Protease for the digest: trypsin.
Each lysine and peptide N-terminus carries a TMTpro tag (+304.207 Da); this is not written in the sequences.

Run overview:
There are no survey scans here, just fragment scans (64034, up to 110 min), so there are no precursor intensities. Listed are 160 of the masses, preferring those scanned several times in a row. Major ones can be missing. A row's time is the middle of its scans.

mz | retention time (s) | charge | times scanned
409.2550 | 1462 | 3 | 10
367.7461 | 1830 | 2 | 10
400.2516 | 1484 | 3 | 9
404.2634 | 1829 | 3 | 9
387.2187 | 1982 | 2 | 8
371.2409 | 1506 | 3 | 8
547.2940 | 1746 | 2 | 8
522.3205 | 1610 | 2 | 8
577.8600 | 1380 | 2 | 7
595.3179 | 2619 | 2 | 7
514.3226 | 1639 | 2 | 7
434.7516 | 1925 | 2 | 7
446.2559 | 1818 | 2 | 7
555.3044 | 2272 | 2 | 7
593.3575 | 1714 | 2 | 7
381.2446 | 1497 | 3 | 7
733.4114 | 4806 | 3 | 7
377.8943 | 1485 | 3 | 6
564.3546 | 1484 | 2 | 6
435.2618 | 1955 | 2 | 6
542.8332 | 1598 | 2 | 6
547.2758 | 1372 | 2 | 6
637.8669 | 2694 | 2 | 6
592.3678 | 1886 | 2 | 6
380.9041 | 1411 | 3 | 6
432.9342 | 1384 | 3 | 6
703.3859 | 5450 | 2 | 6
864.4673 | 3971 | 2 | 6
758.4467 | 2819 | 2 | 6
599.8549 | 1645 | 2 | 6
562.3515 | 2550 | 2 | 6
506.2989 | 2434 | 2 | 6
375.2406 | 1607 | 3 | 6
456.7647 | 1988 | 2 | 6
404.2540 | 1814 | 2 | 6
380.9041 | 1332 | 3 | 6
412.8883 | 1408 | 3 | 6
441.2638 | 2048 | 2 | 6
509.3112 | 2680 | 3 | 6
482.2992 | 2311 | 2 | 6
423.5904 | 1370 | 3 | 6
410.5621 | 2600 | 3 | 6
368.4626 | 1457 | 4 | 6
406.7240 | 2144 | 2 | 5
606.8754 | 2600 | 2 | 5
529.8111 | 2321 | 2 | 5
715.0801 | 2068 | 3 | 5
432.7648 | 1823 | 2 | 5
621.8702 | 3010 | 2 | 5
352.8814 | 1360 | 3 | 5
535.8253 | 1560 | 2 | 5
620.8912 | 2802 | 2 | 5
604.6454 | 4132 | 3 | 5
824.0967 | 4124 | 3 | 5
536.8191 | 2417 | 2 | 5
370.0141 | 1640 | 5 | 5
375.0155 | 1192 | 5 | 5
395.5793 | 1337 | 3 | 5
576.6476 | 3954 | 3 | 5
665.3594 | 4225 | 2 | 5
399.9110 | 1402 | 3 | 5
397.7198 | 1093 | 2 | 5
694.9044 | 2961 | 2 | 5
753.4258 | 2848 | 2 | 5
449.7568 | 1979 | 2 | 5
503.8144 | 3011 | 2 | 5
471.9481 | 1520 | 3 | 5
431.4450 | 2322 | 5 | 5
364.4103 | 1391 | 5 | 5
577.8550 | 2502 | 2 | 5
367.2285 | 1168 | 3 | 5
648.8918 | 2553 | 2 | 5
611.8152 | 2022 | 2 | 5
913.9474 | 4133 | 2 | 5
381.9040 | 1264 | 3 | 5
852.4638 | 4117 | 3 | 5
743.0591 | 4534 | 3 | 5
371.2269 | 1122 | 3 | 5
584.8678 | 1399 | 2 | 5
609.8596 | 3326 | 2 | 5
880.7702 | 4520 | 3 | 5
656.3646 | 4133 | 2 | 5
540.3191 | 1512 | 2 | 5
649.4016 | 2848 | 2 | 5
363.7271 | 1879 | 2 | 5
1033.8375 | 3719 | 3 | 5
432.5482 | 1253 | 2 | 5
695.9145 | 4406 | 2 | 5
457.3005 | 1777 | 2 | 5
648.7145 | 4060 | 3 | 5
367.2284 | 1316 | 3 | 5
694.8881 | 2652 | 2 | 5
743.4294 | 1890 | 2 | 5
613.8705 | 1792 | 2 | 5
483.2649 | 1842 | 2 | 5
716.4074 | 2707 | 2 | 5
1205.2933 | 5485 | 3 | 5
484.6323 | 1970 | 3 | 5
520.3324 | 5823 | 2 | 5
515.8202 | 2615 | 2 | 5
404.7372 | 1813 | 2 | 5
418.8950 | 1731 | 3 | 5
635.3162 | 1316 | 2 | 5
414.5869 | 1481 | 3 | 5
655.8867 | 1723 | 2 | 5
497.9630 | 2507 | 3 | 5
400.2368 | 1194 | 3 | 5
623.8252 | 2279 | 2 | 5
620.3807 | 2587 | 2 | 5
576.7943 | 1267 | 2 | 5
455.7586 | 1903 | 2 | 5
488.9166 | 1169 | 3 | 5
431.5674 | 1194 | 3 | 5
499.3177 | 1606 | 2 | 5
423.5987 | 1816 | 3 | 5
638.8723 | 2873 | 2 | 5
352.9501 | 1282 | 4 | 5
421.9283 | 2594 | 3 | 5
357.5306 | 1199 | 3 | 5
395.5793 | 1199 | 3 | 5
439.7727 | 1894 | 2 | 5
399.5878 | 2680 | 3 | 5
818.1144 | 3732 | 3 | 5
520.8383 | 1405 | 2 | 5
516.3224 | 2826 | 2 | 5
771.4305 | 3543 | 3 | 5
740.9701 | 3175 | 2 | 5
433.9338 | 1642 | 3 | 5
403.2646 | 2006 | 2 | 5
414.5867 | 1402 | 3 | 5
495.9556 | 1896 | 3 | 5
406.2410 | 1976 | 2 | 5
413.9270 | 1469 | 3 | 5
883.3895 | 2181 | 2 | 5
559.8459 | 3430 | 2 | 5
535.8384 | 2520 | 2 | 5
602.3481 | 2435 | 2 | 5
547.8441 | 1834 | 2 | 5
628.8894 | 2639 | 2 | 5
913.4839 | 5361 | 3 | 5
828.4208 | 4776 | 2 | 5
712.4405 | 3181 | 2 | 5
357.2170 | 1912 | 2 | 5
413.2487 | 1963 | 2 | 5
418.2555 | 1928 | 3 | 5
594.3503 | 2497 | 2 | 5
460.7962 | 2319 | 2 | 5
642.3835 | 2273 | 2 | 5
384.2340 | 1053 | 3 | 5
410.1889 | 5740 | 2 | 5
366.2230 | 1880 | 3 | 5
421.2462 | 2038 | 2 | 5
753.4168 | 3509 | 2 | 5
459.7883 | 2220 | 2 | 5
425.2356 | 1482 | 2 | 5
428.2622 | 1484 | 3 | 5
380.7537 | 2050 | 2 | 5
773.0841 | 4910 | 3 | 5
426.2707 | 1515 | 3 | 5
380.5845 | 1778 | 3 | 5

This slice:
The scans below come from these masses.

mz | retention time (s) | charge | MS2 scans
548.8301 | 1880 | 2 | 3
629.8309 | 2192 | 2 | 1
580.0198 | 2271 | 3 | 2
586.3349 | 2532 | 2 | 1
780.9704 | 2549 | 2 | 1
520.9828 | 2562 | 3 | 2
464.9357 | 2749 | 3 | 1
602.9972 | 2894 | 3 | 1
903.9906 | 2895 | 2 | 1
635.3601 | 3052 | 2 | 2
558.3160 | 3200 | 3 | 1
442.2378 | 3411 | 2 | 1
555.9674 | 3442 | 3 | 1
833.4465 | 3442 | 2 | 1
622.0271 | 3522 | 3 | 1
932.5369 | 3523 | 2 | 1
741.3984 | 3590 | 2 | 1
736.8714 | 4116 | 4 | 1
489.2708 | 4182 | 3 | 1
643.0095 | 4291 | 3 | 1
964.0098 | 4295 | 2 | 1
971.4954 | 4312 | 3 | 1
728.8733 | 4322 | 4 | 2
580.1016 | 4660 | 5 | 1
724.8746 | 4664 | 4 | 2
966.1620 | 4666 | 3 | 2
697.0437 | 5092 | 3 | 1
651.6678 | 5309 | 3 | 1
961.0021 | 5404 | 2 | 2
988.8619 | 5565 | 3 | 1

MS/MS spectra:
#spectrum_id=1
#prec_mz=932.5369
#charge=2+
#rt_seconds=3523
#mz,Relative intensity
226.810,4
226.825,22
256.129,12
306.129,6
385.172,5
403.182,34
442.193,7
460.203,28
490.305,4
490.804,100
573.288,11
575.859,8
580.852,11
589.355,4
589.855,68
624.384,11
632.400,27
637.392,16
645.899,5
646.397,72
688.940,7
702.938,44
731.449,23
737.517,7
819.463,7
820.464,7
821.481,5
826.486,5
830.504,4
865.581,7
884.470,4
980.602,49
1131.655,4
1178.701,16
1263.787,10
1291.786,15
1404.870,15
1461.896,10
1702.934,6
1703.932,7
Putative peptide: KQDPTILGPTGE (99%)
Identified fragments: 256.129 int. GPT | 306.129 y3 | 385.172 y4-H2O | 403.182 y4 | 442.193 y5-H2O | 460.203 y5 | 573.288 y6 | 637.392 b6-H2O²⁺ | 646.397 b6²⁺ | 702.938 b7²⁺ | 731.449 b8²⁺ | 737.517 b1 | 830.504 b10²⁺ | 865.581 b2 | 884.470 y9 | 980.602 b3 | 1178.701 b5 | 1263.787 a6 | 1291.786 b6 | 1404.870 b7 | 1461.896 b8

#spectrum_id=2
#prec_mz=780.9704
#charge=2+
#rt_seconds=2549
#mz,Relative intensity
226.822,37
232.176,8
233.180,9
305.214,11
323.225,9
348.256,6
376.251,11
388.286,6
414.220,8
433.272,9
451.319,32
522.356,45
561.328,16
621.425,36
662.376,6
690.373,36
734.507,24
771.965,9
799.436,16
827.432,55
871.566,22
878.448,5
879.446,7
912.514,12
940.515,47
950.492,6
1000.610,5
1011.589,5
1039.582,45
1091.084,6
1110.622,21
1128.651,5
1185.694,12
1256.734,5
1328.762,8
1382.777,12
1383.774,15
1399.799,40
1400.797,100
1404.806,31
Putative peptide: AGQEHLVAK (99%)
Identified fragments: 305.214 tag ion | 348.256 a1 | 376.251 b1 | 414.220 b5²⁺ | 433.272 b2 | 451.319 y1 | 522.356 y2 | 561.328 b3 | 621.425 y3 | 662.376 a4 | 690.373 b4 | 734.507 y4 | 771.965 parent-H2O²⁺ | 799.436 a5 | 827.432 b5 | 871.566 y5 | 940.515 b6 | 1000.610 y6 | 1011.589 a7 | 1039.582 b7 | 1110.622 b8 | 1185.694 y8

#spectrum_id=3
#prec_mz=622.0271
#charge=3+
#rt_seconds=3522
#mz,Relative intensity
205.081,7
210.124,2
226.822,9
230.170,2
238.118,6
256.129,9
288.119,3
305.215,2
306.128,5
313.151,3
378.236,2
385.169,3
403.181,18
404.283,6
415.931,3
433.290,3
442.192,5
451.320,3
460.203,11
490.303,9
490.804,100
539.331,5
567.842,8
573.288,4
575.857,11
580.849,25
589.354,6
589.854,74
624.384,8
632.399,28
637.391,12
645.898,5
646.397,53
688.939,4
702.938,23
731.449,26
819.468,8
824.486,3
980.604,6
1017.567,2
The same neutral mass as scan 1, at another charge and at about the same time. Shared peaks include that scan's b3, b6²⁺, b7²⁺, b8²⁺, y3, y4, y5 and y6.
Putative peptide: KQDPTILGPTGE (99%)
Identified fragments: 205.081 y2 | 238.118 int. GPT-H2O | 256.129 int. GPT | 288.119 y3-H2O | 305.215 tag ion | 306.128 y3 | 313.151 int. GPTG | 385.169 y4-H2O | 403.181 y4 | 433.290 b2²⁺ | 442.192 y5-H2O | 460.203 y5 | 490.804 b3²⁺ | 539.331 b4²⁺ | 573.288 y6 | 580.849 b5-H2O²⁺ | 589.854 b5²⁺ | 637.391 b6-H2O²⁺ | 646.397 b6²⁺ | 702.938 b7²⁺ | 731.449 b8²⁺ | 980.604 b3

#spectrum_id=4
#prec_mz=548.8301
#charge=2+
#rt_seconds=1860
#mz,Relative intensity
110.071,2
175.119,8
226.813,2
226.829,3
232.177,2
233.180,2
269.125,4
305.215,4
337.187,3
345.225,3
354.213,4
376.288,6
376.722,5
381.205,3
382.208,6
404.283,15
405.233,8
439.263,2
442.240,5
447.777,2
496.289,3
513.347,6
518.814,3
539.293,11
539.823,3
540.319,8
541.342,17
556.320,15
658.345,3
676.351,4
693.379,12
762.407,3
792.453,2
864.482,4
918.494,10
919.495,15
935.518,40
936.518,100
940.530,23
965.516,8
Putative peptide: VHPNGIR (99%)
Identified fragments: 110.071 Imm-H | 175.119 y1 | 269.125 int. PNG | 305.215 tag ion | 345.225 y3 | 376.288 a1 | 376.722 b4²⁺ | 382.208 int. PNGI | 404.283 b1 | 405.233 b5²⁺ | 442.240 y4-NH3 | 513.347 a2 | 539.293 y5-NH3 | 539.823 parent-H2O²⁺ | 540.319 parent-NH3²⁺ | 541.342 b2 | 556.320 y5 | 676.351 y6-NH3 | 693.379 y6

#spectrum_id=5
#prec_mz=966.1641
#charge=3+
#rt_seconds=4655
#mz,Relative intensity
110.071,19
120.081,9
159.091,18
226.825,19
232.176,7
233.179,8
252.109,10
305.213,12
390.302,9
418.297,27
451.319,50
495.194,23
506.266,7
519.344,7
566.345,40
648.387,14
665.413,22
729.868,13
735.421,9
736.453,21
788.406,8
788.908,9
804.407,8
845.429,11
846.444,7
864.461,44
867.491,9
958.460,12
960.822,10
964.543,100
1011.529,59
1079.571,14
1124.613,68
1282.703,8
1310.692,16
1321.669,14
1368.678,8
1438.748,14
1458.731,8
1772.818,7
Putative peptide: ITESEFLWQHNQDPMAVDK (99%)
Identified fragments: 110.071 Imm-H | 120.081 Imm-F | 159.091 Imm-W | 252.109 int. HN | 305.213 tag ion | 390.302 a1 | 418.297 b1 | 451.319 y1 | 495.194 int. HNQD | 519.344 b2 | 566.345 y2 | 648.387 b3 | 665.413 y3 | 729.868 y10²⁺ | 735.421 b4 | 736.453 y4 | 788.406 b10²⁺ | 788.908 b10²⁺+i | 845.429 b11²⁺ | 846.444 b5-H2O | 864.461 b5 | 867.491 y5 | 958.460 b13-NH3²⁺ | 964.543 y6 | 1011.529 b6 | 1079.571 y7 | 1124.613 b7 | 1282.703 a8 | 1310.692 b8 | 1321.669 y9 | 1438.748 b9 | 1458.731 y10

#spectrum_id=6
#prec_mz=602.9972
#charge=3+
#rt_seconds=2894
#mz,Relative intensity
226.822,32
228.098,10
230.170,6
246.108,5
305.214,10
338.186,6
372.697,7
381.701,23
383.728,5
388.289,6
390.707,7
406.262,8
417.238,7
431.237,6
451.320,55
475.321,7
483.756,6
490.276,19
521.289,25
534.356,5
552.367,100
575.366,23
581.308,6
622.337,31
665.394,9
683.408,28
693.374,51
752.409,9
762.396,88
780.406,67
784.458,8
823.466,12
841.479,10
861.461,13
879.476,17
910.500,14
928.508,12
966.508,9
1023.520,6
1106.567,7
Putative peptide: TDTASVSGTMTK (99%)
Identified fragments: 228.098 int. SGT-H2O | 246.108 int. SGT | 305.214 tag ion | 383.728 y4-H2O²⁺ | 406.262 b1 | 451.320 y1 | 521.289 b2 | 534.356 y2-H2O | 552.367 y2 | 622.337 b3 | 665.394 y3-H2O | 683.408 y3 | 693.374 b4 | 752.409 a5 | 762.396 b5-H2O | 780.406 b5 | 784.458 y4 | 823.466 y5-H2O | 841.479 y5 | 861.461 b6-H2O | 879.476 b6 | 910.500 y6-H2O | 928.508 y6 | 966.508 b7 | 1023.520 b8 | 1106.567 b9-H2O

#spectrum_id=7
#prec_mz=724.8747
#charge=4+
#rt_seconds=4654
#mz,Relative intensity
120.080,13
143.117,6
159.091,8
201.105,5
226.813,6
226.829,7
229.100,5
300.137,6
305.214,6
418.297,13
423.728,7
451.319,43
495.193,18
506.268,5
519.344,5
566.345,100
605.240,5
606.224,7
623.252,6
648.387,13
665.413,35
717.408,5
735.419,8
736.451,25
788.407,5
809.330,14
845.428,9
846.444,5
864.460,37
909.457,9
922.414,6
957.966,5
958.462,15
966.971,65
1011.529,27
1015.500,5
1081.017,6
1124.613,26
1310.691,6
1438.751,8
Same neutral mass as scan 5, in a different charge state and at about the same time. Shared peaks include scan 5's b8, b9, b10²⁺, b11²⁺, y1, y2, y3 and y4.
Putative peptide: ITESEFLWQHNQDPMAVDK (99%)
Identified fragments: 120.080 Imm-F | 159.091 Imm-W | 201.105 int. PM-CO | 229.100 int. PM | 300.137 int. PMA | 305.214 tag ion | 418.297 b1 | 451.319 y1 | 495.193 int. HNQD | 519.344 b2 | 566.345 y2 | 648.387 b3 | 665.413 y3 | 717.408 b4-H2O | 735.419 b4 | 736.451 y4 | 788.407 b10²⁺ | 845.428 b11²⁺ | 846.444 b5-H2O | 864.460 b5 | 909.457 b12²⁺ | 957.966 b13-H2O²⁺ | 958.462 b13-NH3²⁺ | 966.971 b13²⁺ | 1011.529 b6 | 1015.500 b14²⁺ | 1081.017 b15²⁺ | 1124.613 b7 | 1310.691 b8 | 1438.751 b9

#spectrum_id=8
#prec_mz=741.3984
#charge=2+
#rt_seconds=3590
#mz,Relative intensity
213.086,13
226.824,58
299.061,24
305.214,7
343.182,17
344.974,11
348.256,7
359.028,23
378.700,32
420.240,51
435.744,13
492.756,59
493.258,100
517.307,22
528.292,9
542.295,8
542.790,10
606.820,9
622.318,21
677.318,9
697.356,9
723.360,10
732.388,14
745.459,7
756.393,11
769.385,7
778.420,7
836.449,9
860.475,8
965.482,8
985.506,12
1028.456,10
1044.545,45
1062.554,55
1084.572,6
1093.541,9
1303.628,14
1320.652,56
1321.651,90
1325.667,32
Putative peptide: DW[+15.9949]TIEQITR (90%)
Identified fragments: 305.214 tag ion | 420.240 b1 | 517.307 y4 | 622.318 b2 | 723.360 b3 | 732.388 parent-H2O²⁺ | 836.449 b4 | 860.475 y7 | 965.482 b5 | 1044.545 y8-H2O | 1062.554 y8 | 1093.541 b6

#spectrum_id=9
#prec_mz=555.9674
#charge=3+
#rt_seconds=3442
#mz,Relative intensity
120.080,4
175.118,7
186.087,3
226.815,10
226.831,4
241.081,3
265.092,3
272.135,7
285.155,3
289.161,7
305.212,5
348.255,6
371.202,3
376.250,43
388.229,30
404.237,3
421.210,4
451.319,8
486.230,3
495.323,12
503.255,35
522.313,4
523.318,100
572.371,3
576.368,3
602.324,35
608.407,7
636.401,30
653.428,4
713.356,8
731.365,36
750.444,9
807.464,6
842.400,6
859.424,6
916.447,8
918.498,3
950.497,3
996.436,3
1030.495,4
Putative peptide: AFINGQEVDVNR (99%)
Identified fragments: 120.080 Imm-F | 175.118 y1 | 186.087 int. GQ | 272.135 y2-NH3 | 285.155 int. ING | 289.161 y2 | 305.212 tag ion | 348.255 a1 | 371.202 y3-NH3 | 376.250 b1 | 388.229 y3 | 421.210 y7-H2O²⁺ | 486.230 y4-NH3 | 495.323 a2 | 503.255 y4 | 523.318 b2 | 602.324 y5 | 608.407 a3 | 636.401 b3 | 713.356 y6-H2O | 731.365 y6 | 750.444 b4 | 807.464 b5 | 842.400 y7-NH3 | 859.424 y7 | 916.447 y8 | 918.498 b6-NH3 | 1030.495 y9

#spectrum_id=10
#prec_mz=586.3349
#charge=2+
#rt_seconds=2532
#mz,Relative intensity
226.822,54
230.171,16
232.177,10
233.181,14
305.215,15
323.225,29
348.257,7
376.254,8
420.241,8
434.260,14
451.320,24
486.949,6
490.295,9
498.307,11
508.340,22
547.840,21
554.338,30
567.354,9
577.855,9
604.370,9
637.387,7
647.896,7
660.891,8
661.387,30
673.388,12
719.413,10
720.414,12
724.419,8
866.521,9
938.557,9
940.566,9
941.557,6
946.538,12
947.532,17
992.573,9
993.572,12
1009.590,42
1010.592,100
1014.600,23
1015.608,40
Putative peptide: no reliable match

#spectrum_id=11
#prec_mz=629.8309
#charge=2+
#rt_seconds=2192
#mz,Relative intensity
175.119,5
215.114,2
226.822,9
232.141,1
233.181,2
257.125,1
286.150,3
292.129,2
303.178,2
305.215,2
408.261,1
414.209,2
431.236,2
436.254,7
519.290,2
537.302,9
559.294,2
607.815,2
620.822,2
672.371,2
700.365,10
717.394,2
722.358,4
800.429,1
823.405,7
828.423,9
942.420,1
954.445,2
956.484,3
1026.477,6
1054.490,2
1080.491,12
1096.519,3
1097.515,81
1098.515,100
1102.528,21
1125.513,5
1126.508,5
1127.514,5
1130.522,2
Putative peptide: MTYQQAGR (99%)
Identified fragments: 175.119 y1 | 215.114 y2-NH3 | 232.141 y2 | 257.125 int. QAG | 286.150 y3-NH3 | 303.178 y3 | 305.215 tag ion | 408.261 a1 | 414.209 y4-NH3 | 431.236 y4 | 436.254 b1 | 519.290 b2-H2O | 537.302 b2 | 559.294 y5 | 620.822 parent-H2O²⁺ | 672.371 a3 | 700.365 b3 | 722.358 y6 | 800.429 a4 | 823.405 y7 | 828.423 b4 | 956.484 b5

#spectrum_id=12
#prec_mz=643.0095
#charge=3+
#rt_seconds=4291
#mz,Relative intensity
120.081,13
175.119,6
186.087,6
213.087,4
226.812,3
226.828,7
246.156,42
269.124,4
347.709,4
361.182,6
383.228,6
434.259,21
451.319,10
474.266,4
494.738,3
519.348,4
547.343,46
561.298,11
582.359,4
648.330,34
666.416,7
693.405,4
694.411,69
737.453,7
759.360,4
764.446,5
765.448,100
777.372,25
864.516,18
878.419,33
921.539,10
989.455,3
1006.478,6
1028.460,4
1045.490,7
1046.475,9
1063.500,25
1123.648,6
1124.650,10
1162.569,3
Putative peptide: ELFAVGQTESSLDAR (99%)
Identified fragments: 120.081 Imm-F | 175.119 y1 | 186.087 int. GQ | 246.156 y2 | 361.182 y3 | 434.259 b1 | 474.266 y4 | 494.738 y9-H2O²⁺ | 519.348 a2 | 547.343 b2 | 561.298 y5 | 648.330 y6 | 666.416 a3 | 694.411 b3 | 737.453 a4 | 759.360 y7-H2O | 765.448 b4 | 777.372 y7 | 864.516 b5 | 878.419 y8 | 921.539 b6 | 989.455 y9-NH3 | 1006.478 y9 | 1045.490 y10-H2O | 1046.475 y10-NH3 | 1063.500 y10 | 1162.569 y11

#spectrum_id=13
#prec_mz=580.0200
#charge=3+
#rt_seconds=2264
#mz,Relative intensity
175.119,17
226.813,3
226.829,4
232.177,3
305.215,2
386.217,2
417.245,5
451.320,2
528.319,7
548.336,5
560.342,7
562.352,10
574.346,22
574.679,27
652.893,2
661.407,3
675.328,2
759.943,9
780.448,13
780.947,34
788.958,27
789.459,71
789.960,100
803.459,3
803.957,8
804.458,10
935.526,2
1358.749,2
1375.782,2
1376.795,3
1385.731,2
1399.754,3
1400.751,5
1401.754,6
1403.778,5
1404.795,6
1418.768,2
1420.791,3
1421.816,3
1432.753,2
Putative peptide: GIKREEIER (90%)
Identified fragments: 175.119 y1 | 305.215 tag ion | 417.245 y3 | 574.346 parent-NH3³⁺ | 574.679 parent-NH3³⁺+i | 652.893 b6-NH3²⁺ | 661.407 b6²⁺ | 675.328 y5

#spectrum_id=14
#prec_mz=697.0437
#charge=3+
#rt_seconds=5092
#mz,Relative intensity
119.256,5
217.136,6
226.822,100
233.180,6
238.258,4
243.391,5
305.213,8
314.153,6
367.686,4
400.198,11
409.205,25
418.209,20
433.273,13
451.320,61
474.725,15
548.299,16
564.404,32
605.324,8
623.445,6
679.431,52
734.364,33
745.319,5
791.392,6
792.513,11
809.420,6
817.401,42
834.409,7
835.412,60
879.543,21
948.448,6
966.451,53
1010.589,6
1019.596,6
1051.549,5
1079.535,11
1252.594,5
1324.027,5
Putative peptide: GADGETMLMSLDIK (99%)
Identified fragments: 305.213 tag ion | 433.273 b2 | 451.320 y1 | 548.299 b3 | 564.404 y2 | 605.324 b4 | 679.431 y3 | 734.364 b5 | 792.513 y4 | 817.401 b6-H2O | 835.412 b6 | 879.543 y5 | 948.448 b7-H2O | 966.451 b7 | 1010.589 y6 | 1079.535 b8

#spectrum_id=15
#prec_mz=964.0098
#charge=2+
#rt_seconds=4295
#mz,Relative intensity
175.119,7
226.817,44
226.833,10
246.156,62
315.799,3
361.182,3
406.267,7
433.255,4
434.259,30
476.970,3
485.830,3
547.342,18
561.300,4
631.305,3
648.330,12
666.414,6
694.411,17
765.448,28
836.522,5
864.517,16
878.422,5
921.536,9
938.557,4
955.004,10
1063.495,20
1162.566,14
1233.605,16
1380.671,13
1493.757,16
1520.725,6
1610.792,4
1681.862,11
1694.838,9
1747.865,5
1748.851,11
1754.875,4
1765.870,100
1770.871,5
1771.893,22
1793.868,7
Same neutral mass as scan 12, in a different charge state and at about the same time. Recurring here: scan 12's y1, y2, y3, y5, y6, y8, y10 and y11.
Putative peptide: ELFAVGQTESSLDAR (99%)
Identified fragments: 175.119 y1 | 246.156 y2 | 361.182 y3 | 406.267 a1 | 434.259 b1 | 547.342 b2 | 561.300 y5 | 631.305 y6-NH3 | 648.330 y6 | 666.414 a3 | 694.411 b3 | 765.448 b4 | 836.522 a5 | 864.517 b5 | 878.422 y8 | 921.536 b6 | 955.004 parent-H2O²⁺ | 1063.495 y10 | 1162.566 y11 | 1233.605 y12 | 1380.671 y13 | 1493.757 y14 | 1681.862 b13

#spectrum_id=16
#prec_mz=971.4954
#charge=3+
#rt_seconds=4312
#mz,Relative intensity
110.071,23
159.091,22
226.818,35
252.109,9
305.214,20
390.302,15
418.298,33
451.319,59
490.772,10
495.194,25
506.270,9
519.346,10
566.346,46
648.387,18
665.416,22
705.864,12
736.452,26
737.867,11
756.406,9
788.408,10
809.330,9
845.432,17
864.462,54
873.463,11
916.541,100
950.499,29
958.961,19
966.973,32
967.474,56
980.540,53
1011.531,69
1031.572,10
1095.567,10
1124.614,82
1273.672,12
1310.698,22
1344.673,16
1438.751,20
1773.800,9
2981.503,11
Relative to scan 5, this peptide measures about 15.99 Da heavier. The peaks in common include scan 5's b8, b9, b10²⁺, b11²⁺, y1, y2, y3 and y4. Shifted by that mass, divided by the ion's charge: scan 5's y6 to 980.540, y7 to 1095.567, y10²⁺ to 737.867.
Putative peptide: ITESEFLWQHNQDPM[+15.9949]AVDK (99%)
Identified fragments: 110.071 Imm-H | 159.091 Imm-W | 252.109 int. HN | 305.214 tag ion | 390.302 a1 | 418.298 b1 | 451.319 y1 | 490.772 y6²⁺ | 495.194 int. HNQD | 519.346 b2 | 566.346 y2 | 648.387 b3 | 665.416 y3 | 705.864 y10-CH4SO²⁺ | 736.452 y4 | 737.867 y10²⁺ | 788.408 b10²⁺ | 845.432 b11²⁺ | 864.462 b5 | 916.541 y6-CH4SO | 966.973 b13²⁺ | 967.474 b13²⁺+i | 980.540 y6 | 1011.531 b6 | 1031.572 y7-CH4SO | 1095.567 y7 | 1124.614 b7 | 1273.672 y9-CH4SO | 1310.698 b8 | 1438.751 b9

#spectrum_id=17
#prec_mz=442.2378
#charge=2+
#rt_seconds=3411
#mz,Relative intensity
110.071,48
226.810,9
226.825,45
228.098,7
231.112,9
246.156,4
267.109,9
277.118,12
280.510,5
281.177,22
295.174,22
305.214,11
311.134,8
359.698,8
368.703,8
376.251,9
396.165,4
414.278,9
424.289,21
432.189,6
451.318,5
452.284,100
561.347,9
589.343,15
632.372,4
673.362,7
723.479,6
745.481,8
Putative peptide: unassigned

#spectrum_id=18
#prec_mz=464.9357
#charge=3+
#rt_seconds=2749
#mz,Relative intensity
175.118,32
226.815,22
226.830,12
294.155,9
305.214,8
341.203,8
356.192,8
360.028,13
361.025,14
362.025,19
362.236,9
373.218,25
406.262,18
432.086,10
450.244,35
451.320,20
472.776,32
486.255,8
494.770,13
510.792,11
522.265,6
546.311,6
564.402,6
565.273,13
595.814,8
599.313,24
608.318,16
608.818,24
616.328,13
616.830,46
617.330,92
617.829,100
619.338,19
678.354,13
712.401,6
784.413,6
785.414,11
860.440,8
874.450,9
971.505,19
Putative peptide: GYRLPEPTR (98%)
Identified fragments: 175.118 y1 | 305.214 tag ion | 341.203 b3²⁺ | 356.192 y3-NH3 | 362.236 b1 | 373.218 y3 | 510.792 b6²⁺ | 599.313 y5 | 712.401 y6

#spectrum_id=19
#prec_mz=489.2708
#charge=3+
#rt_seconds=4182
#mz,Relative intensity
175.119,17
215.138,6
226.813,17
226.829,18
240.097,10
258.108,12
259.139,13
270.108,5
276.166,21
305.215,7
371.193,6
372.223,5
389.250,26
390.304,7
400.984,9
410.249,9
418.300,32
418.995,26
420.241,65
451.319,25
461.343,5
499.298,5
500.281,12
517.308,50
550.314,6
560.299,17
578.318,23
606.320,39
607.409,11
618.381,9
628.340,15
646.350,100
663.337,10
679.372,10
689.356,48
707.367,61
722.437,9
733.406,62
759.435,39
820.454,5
Against scan 8, this peptide measures about 15.99 Da lighter. The peaks in common include scan 8's b1 and y4. Shifted by that mass: scan 8's b2 to 606.320, b3 to 707.367, b4 to 820.454.
Putative peptide: DWTIEQITR (99%)
Identified fragments: 175.119 y1 | 215.138 int. TI | 240.097 int. EQ-H2O | 258.108 int. EQ | 259.139 y2-NH3 | 276.166 y2 | 305.215 tag ion | 371.193 int. IEQ | 372.223 y3-NH3 | 389.250 y3 | 420.241 b1 | 499.298 y4-H2O | 500.281 y4-NH3 | 517.308 y4 | 606.320 b2 | 628.340 y5-H2O | 646.350 y5 | 679.372 a3 | 689.356 b3-H2O | 707.367 b3 | 733.406 parent²⁺ | 759.435 y6 | 820.454 b4

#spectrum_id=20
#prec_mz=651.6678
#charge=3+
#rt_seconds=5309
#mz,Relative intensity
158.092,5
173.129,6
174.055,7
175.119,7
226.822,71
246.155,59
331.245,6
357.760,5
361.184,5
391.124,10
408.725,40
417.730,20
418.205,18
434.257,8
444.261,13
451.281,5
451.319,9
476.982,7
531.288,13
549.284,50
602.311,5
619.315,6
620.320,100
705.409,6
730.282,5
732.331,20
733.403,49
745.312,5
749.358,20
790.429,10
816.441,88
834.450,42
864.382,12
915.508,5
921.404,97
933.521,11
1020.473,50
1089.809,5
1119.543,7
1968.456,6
Putative peptide: EDALTVVGDW[+31.9898]LGDAR (90%)
Identified fragments: 158.092 y1-NH3 | 175.119 y1 | 246.155 y2 | 361.184 y3 | 391.124 int. GDW[+31.9898] | 418.205 y4 | 434.257 b1 | 531.288 y5 | 549.284 b2 | 602.311 b3-H2O | 620.320 b3 | 705.409 a4 | 732.331 y6-NH3 | 733.403 b4 | 749.358 y6 | 816.441 b5-H2O | 834.450 b5 | 864.382 y7 | 915.508 b6-H2O | 921.404 y8 | 933.521 b6 | 1020.473 y9 | 1119.543 y10

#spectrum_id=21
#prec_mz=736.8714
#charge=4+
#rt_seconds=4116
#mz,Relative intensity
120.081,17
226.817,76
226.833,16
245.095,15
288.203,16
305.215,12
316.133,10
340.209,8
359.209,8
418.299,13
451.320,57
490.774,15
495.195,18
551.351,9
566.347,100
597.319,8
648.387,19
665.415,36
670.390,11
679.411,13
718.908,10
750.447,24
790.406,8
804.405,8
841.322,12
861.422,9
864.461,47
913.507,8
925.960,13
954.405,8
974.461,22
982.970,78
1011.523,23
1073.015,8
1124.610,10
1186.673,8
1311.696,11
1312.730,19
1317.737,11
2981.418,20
Against scan 16, this peptide measures about 31.99 Da heavier. Shared peaks include that scan's b3, b5, b6, b7, y1, y2, y3 and y6²⁺. Shifted by that mass, divided by the ion's charge: that scan's b10²⁺ to 804.405, b11²⁺ to 861.422, b13²⁺ to 982.970.
Putative peptide: ITESEFLW[+31.9898]QHNQDPM[+15.9949]AVDK (85%)
Identified fragments: 120.081 Imm-F | 245.095 int. PM[+15.9949] | 305.215 tag ion | 316.133 int. PM[+15.9949]A | 418.299 b1 | 451.320 y1 | 490.774 y6²⁺ | 495.195 int. HNQD | 566.347 y2 | 648.387 b3 | 665.415 y3 | 804.405 b10²⁺ | 861.422 b11²⁺ | 864.461 b5 | 974.461 b13-NH3²⁺ | 982.970 b13²⁺ | 1011.523 b6 | 1124.610 b7

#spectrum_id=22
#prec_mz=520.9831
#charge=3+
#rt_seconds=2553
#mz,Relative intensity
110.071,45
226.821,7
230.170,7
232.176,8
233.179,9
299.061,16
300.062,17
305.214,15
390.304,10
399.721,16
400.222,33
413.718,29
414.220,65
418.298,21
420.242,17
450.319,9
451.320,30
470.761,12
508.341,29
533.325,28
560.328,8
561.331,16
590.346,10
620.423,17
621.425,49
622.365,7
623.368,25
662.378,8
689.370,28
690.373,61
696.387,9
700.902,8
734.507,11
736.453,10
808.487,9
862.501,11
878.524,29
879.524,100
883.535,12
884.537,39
The same neutral mass as scan 2, at another charge and at about the same time. Shared peaks include that scan's b3, b4, b5²⁺, y1, y3 and y4.
Putative peptide: AGQEHLVAK (98%)
Identified fragments: 110.071 Imm-H | 305.214 tag ion | 414.220 b5²⁺ | 451.320 y1 | 470.761 b6²⁺ | 561.331 b3 | 621.425 y3 | 662.378 a4 | 690.373 b4 | 734.507 y4

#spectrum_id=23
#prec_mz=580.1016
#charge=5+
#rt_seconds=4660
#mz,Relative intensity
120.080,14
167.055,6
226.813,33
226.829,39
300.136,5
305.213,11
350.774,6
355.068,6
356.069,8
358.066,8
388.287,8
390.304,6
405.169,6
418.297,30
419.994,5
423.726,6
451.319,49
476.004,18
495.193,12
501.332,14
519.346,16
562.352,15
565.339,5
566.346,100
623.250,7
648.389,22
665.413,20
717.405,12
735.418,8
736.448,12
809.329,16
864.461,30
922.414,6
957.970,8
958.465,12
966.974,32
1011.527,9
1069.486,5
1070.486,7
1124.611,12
The same neutral mass as scan 5, at another charge and at about the same time. Recurring here: scan 5's b4, b5, b6, b7, y1, y2, y3 and y4.
Putative peptide: ITESEFLWQHNQDPMAVDK (99%)
Identified fragments: 120.080 Imm-F | 300.136 int. PMA | 305.213 tag ion | 390.304 a1 | 418.297 b1 | 451.319 y1 | 495.193 int. HNQD | 501.332 b2-H2O | 519.346 b2 | 566.346 y2 | 648.389 b3 | 665.413 y3 | 717.405 b4-H2O | 735.418 b4 | 736.448 y4 | 864.461 b5 | 957.970 b13-H2O²⁺ | 958.465 b13-NH3²⁺ | 966.974 b13²⁺ | 1011.527 b6 | 1124.611 b7

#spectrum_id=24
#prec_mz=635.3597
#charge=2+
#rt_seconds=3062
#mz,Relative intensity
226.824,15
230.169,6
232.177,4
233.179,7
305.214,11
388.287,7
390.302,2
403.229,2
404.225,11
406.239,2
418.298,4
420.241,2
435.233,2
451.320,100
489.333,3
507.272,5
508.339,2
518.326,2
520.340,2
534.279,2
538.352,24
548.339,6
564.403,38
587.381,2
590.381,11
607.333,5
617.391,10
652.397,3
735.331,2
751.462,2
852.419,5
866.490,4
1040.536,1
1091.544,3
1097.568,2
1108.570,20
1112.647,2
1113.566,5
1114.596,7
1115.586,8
Putative peptide: IAYVDQTR (90%)
Identified fragments: 305.214 tag ion | 390.302 a1 | 404.225 y3 | 418.298 b1 | 489.333 b2 | 652.397 b3 | 751.462 b4 | 852.419 y7 | 866.490 b5

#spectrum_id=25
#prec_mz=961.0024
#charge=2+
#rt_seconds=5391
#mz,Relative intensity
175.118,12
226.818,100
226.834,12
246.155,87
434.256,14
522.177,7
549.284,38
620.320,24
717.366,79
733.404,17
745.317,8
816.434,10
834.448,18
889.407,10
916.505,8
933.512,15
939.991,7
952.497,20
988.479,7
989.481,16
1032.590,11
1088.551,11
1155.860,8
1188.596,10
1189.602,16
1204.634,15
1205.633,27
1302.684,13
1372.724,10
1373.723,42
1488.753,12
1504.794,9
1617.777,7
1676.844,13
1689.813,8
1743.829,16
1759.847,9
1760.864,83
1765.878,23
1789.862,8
Against scan 20, the neutral mass is about 31.99 Da lighter. Recurring here: that scan's b1, b2, b3, b4, b5, b6, y1 and y2. Shifted by that mass: scan 20's y6 to 717.366, y8 to 889.407, y9 to 988.479.
Putative peptide: EDALTVVGDWLGDAR (99%)
Identified fragments: 175.118 y1 | 246.155 y2 | 434.256 b1 | 549.284 b2 | 620.320 b3 | 717.366 y6 | 733.404 b4 | 816.434 b5-H2O | 834.448 b5 | 889.407 y8 | 933.512 b6 | 952.497 parent-NH3²⁺ | 988.479 y9 | 1032.590 b7 | 1188.596 y11 | 1204.634 b9 | 1372.724 y13

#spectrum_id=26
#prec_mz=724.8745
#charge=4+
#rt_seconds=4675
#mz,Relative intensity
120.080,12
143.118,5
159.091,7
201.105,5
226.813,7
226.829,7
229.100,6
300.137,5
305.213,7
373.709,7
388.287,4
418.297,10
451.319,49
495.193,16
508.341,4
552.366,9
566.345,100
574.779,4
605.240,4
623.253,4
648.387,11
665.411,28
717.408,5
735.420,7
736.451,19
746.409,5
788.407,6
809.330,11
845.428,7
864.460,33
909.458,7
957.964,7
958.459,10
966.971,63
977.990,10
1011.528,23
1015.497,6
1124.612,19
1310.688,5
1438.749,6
Same precursor as scan 7 and at about the same time. Shared peaks include that scan's b11²⁺, b12²⁺, b13²⁺, b14²⁺, y1, y2, y3 and y4.
Putative peptide: ITESEFLWQHNQDPMAVDK (99%)
Identified fragments: 120.080 Imm-F | 159.091 Imm-W | 201.105 int. PM-CO | 229.100 int. PM | 300.137 int. PMA | 305.213 tag ion | 418.297 b1 | 451.319 y1 | 495.193 int. HNQD | 566.345 y2 | 648.387 b3 | 665.411 y3 | 717.408 b4-H2O | 735.420 b4 | 736.451 y4 | 788.407 b10²⁺ | 845.428 b11²⁺ | 864.460 b5 | 909.458 b12²⁺ | 957.964 b13-H2O²⁺ | 958.459 b13-NH3²⁺ | 966.971 b13²⁺ | 1011.528 b6 | 1015.497 b14²⁺ | 1124.612 b7 | 1310.688 b8 | 1438.749 b9

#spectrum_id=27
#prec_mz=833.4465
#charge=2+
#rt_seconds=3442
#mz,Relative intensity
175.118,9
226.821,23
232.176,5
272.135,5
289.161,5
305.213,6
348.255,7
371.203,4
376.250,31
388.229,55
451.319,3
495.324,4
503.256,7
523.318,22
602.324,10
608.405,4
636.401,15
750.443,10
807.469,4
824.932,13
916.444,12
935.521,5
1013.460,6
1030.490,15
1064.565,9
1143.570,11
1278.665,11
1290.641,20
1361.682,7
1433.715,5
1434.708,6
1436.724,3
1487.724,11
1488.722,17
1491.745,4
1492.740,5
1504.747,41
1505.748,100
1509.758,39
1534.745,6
Same neutral mass as scan 9, in a different charge state and at about the same time. Recurring here: scan 9's b5, y1, y2, y3, y4, y5, y8 and y9.
Putative peptide: AFINGQEVDVNR (99%)
Identified fragments: 175.118 y1 | 272.135 y2-NH3 | 289.161 y2 | 305.213 tag ion | 348.255 a1 | 371.203 y3-NH3 | 376.250 b1 | 388.229 y3 | 495.324 a2 | 503.256 y4 | 523.318 b2 | 602.324 y5 | 608.405 a3 | 636.401 b3 | 750.443 b4 | 807.469 b5 | 824.932 parent-NH3²⁺ | 916.444 y8 | 935.521 b6 | 1013.460 y9-NH3 | 1030.490 y9 | 1064.565 b7 | 1143.570 y10 | 1278.665 b9 | 1290.641 y11

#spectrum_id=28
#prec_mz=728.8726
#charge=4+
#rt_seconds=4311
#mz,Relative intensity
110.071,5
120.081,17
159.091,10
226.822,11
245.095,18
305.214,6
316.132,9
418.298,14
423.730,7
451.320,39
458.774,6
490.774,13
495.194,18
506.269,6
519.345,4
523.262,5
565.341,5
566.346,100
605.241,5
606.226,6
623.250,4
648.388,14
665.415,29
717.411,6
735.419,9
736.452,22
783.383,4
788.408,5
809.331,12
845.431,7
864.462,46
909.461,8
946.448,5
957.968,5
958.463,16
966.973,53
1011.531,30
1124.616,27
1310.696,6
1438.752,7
Same neutral mass as scan 16, at another charge and at about the same time. Recurring here: scan 16's b10²⁺, b11²⁺, b13²⁺, y1, y2, y3, y4 and y6²⁺.
Putative peptide: ITESEFLWQHNQDPM[+15.9949]AVDK (99%)
Identified fragments: 110.071 Imm-H | 120.081 Imm-F | 159.091 Imm-W | 245.095 int. PM[+15.9949] | 305.214 tag ion | 316.132 int. PM[+15.9949]A | 418.298 b1 | 451.320 y1 | 458.774 y6-CH4SO²⁺ | 490.774 y6²⁺ | 495.194 int. HNQD | 519.345 b2 | 566.346 y2 | 648.388 b3 | 665.415 y3 | 717.411 b4-H2O | 735.419 b4 | 736.452 y4 | 788.408 b10²⁺ | 845.431 b11²⁺ | 864.462 b5 | 909.461 b12²⁺ | 957.968 b13-H2O²⁺ | 958.463 b13-NH3²⁺ | 966.973 b13²⁺ | 1011.531 b6 | 1124.616 b7 | 1310.696 b8 | 1438.752 b9

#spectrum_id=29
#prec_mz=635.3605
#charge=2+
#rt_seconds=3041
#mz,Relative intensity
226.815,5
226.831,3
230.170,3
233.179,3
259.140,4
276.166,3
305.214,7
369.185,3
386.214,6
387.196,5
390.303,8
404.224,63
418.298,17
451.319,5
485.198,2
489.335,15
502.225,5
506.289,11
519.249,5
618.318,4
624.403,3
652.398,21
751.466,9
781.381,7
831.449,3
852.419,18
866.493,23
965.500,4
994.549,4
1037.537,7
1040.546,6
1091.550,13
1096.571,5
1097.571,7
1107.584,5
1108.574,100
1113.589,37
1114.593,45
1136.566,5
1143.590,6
Same precursor as scan 24 and at about the same time. Recurring here: that scan's b1, b2, b3, b4, b5, y3 and y7.
Putative peptide: IAYVDQTR (99%)
Identified fragments: 259.140 y2-NH3 | 276.166 y2 | 305.214 tag ion | 386.214 y3-H2O | 387.196 y3-NH3 | 390.303 a1 | 404.224 y3 | 418.298 b1 | 489.335 b2 | 502.225 y4-NH3 | 519.249 y4 | 618.318 y5 | 624.403 a3 | 652.398 b3 | 751.466 b4 | 781.381 y6 | 852.419 y7 | 866.493 b5 | 994.549 b6

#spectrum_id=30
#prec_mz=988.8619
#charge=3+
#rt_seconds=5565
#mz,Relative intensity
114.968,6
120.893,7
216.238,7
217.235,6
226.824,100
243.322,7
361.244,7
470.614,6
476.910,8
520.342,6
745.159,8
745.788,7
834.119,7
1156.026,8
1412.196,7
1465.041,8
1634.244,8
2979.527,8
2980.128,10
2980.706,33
Putative peptide: no reliable match

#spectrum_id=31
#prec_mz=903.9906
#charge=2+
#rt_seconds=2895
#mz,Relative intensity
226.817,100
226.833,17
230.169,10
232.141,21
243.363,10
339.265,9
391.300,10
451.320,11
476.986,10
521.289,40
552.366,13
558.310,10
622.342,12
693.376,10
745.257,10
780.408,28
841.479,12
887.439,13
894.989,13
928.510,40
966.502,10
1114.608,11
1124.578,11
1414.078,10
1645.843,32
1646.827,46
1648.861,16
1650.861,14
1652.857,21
The same neutral mass as scan 6, in a different charge state and at about the same time. Recurring here: that scan's b3, b4, b5, b7, y1, y2, y5 and y6.
Putative peptide: TDTASVSGTMTK (99%)
Identified fragments: 451.320 y1 | 521.289 b2 | 552.366 y2 | 622.342 b3 | 693.376 b4 | 780.408 b5 | 841.479 y5 | 894.989 parent-H2O²⁺ | 928.510 y6 | 966.502 b7 | 1114.608 y8 | 1124.578 b9

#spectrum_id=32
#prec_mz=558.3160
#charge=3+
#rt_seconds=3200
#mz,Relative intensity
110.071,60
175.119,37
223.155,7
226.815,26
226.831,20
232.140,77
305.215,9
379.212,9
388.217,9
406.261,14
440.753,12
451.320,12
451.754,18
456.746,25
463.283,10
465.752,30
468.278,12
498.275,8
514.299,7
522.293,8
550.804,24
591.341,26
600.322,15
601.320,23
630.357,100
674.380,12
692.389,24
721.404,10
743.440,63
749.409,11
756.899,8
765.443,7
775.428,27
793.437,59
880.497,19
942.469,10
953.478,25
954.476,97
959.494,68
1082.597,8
Putative peptide: TGQTTHLGILDGR (99%)
Identified fragments: 110.071 Imm-H | 175.119 y1 | 232.140 y2 | 305.215 tag ion | 406.261 b1 | 440.753 y8²⁺ | 456.746 b6-H2O²⁺ | 463.283 b2 | 465.752 b6²⁺ | 522.293 b7²⁺ | 550.804 b8²⁺ | 591.341 b3 | 630.357 y6 | 674.380 b4-H2O | 692.389 b4 | 721.404 b11²⁺ | 743.440 y7 | 765.443 a5 | 775.428 b5-H2O | 793.437 b5 | 880.497 y8 | 1082.597 y10

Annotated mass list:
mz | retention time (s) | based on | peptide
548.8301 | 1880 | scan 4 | VHPNGIR
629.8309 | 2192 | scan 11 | MTYQQAGR
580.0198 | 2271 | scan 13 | GIKREEIER
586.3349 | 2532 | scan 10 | not assigned
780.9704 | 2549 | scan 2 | AGQEHLVAK
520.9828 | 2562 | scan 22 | AGQEHLVAK
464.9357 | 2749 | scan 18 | GYRLPEPTR
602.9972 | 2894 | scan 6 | TDTASVSGTMTK
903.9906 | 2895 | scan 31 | TDTASVSGTMTK
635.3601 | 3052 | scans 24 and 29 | IAYVDQTR
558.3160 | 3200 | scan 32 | TGQTTHLGILDGR
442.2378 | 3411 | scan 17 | not assigned
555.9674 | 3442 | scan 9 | AFINGQEVDVNR
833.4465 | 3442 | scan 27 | AFINGQEVDVNR
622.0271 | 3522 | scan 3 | KQDPTILGPTGE
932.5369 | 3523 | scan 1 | KQDPTILGPTGE
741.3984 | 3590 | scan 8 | DW[+15.9949]TIEQITR
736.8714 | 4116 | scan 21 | ITESEFLW[+31.9898]QHNQDPM[+15.9949]AVDK
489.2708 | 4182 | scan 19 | DWTIEQITR
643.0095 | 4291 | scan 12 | ELFAVGQTESSLDAR
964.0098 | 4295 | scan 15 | ELFAVGQTESSLDAR
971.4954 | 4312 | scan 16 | ITESEFLWQHNQDPM[+15.9949]AVDK
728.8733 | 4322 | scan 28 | ITESEFLWQHNQDPM[+15.9949]AVDK
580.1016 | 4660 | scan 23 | ITESEFLWQHNQDPMAVDK
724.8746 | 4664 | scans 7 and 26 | ITESEFLWQHNQDPMAVDK
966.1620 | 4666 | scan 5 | ITESEFLWQHNQDPMAVDK
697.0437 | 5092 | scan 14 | GADGETMLMSLDIK
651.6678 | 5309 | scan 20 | EDALTVVGDW[+31.9898]LGDAR
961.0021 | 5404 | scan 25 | EDALTVVGDWLGDAR
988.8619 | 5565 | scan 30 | not assigned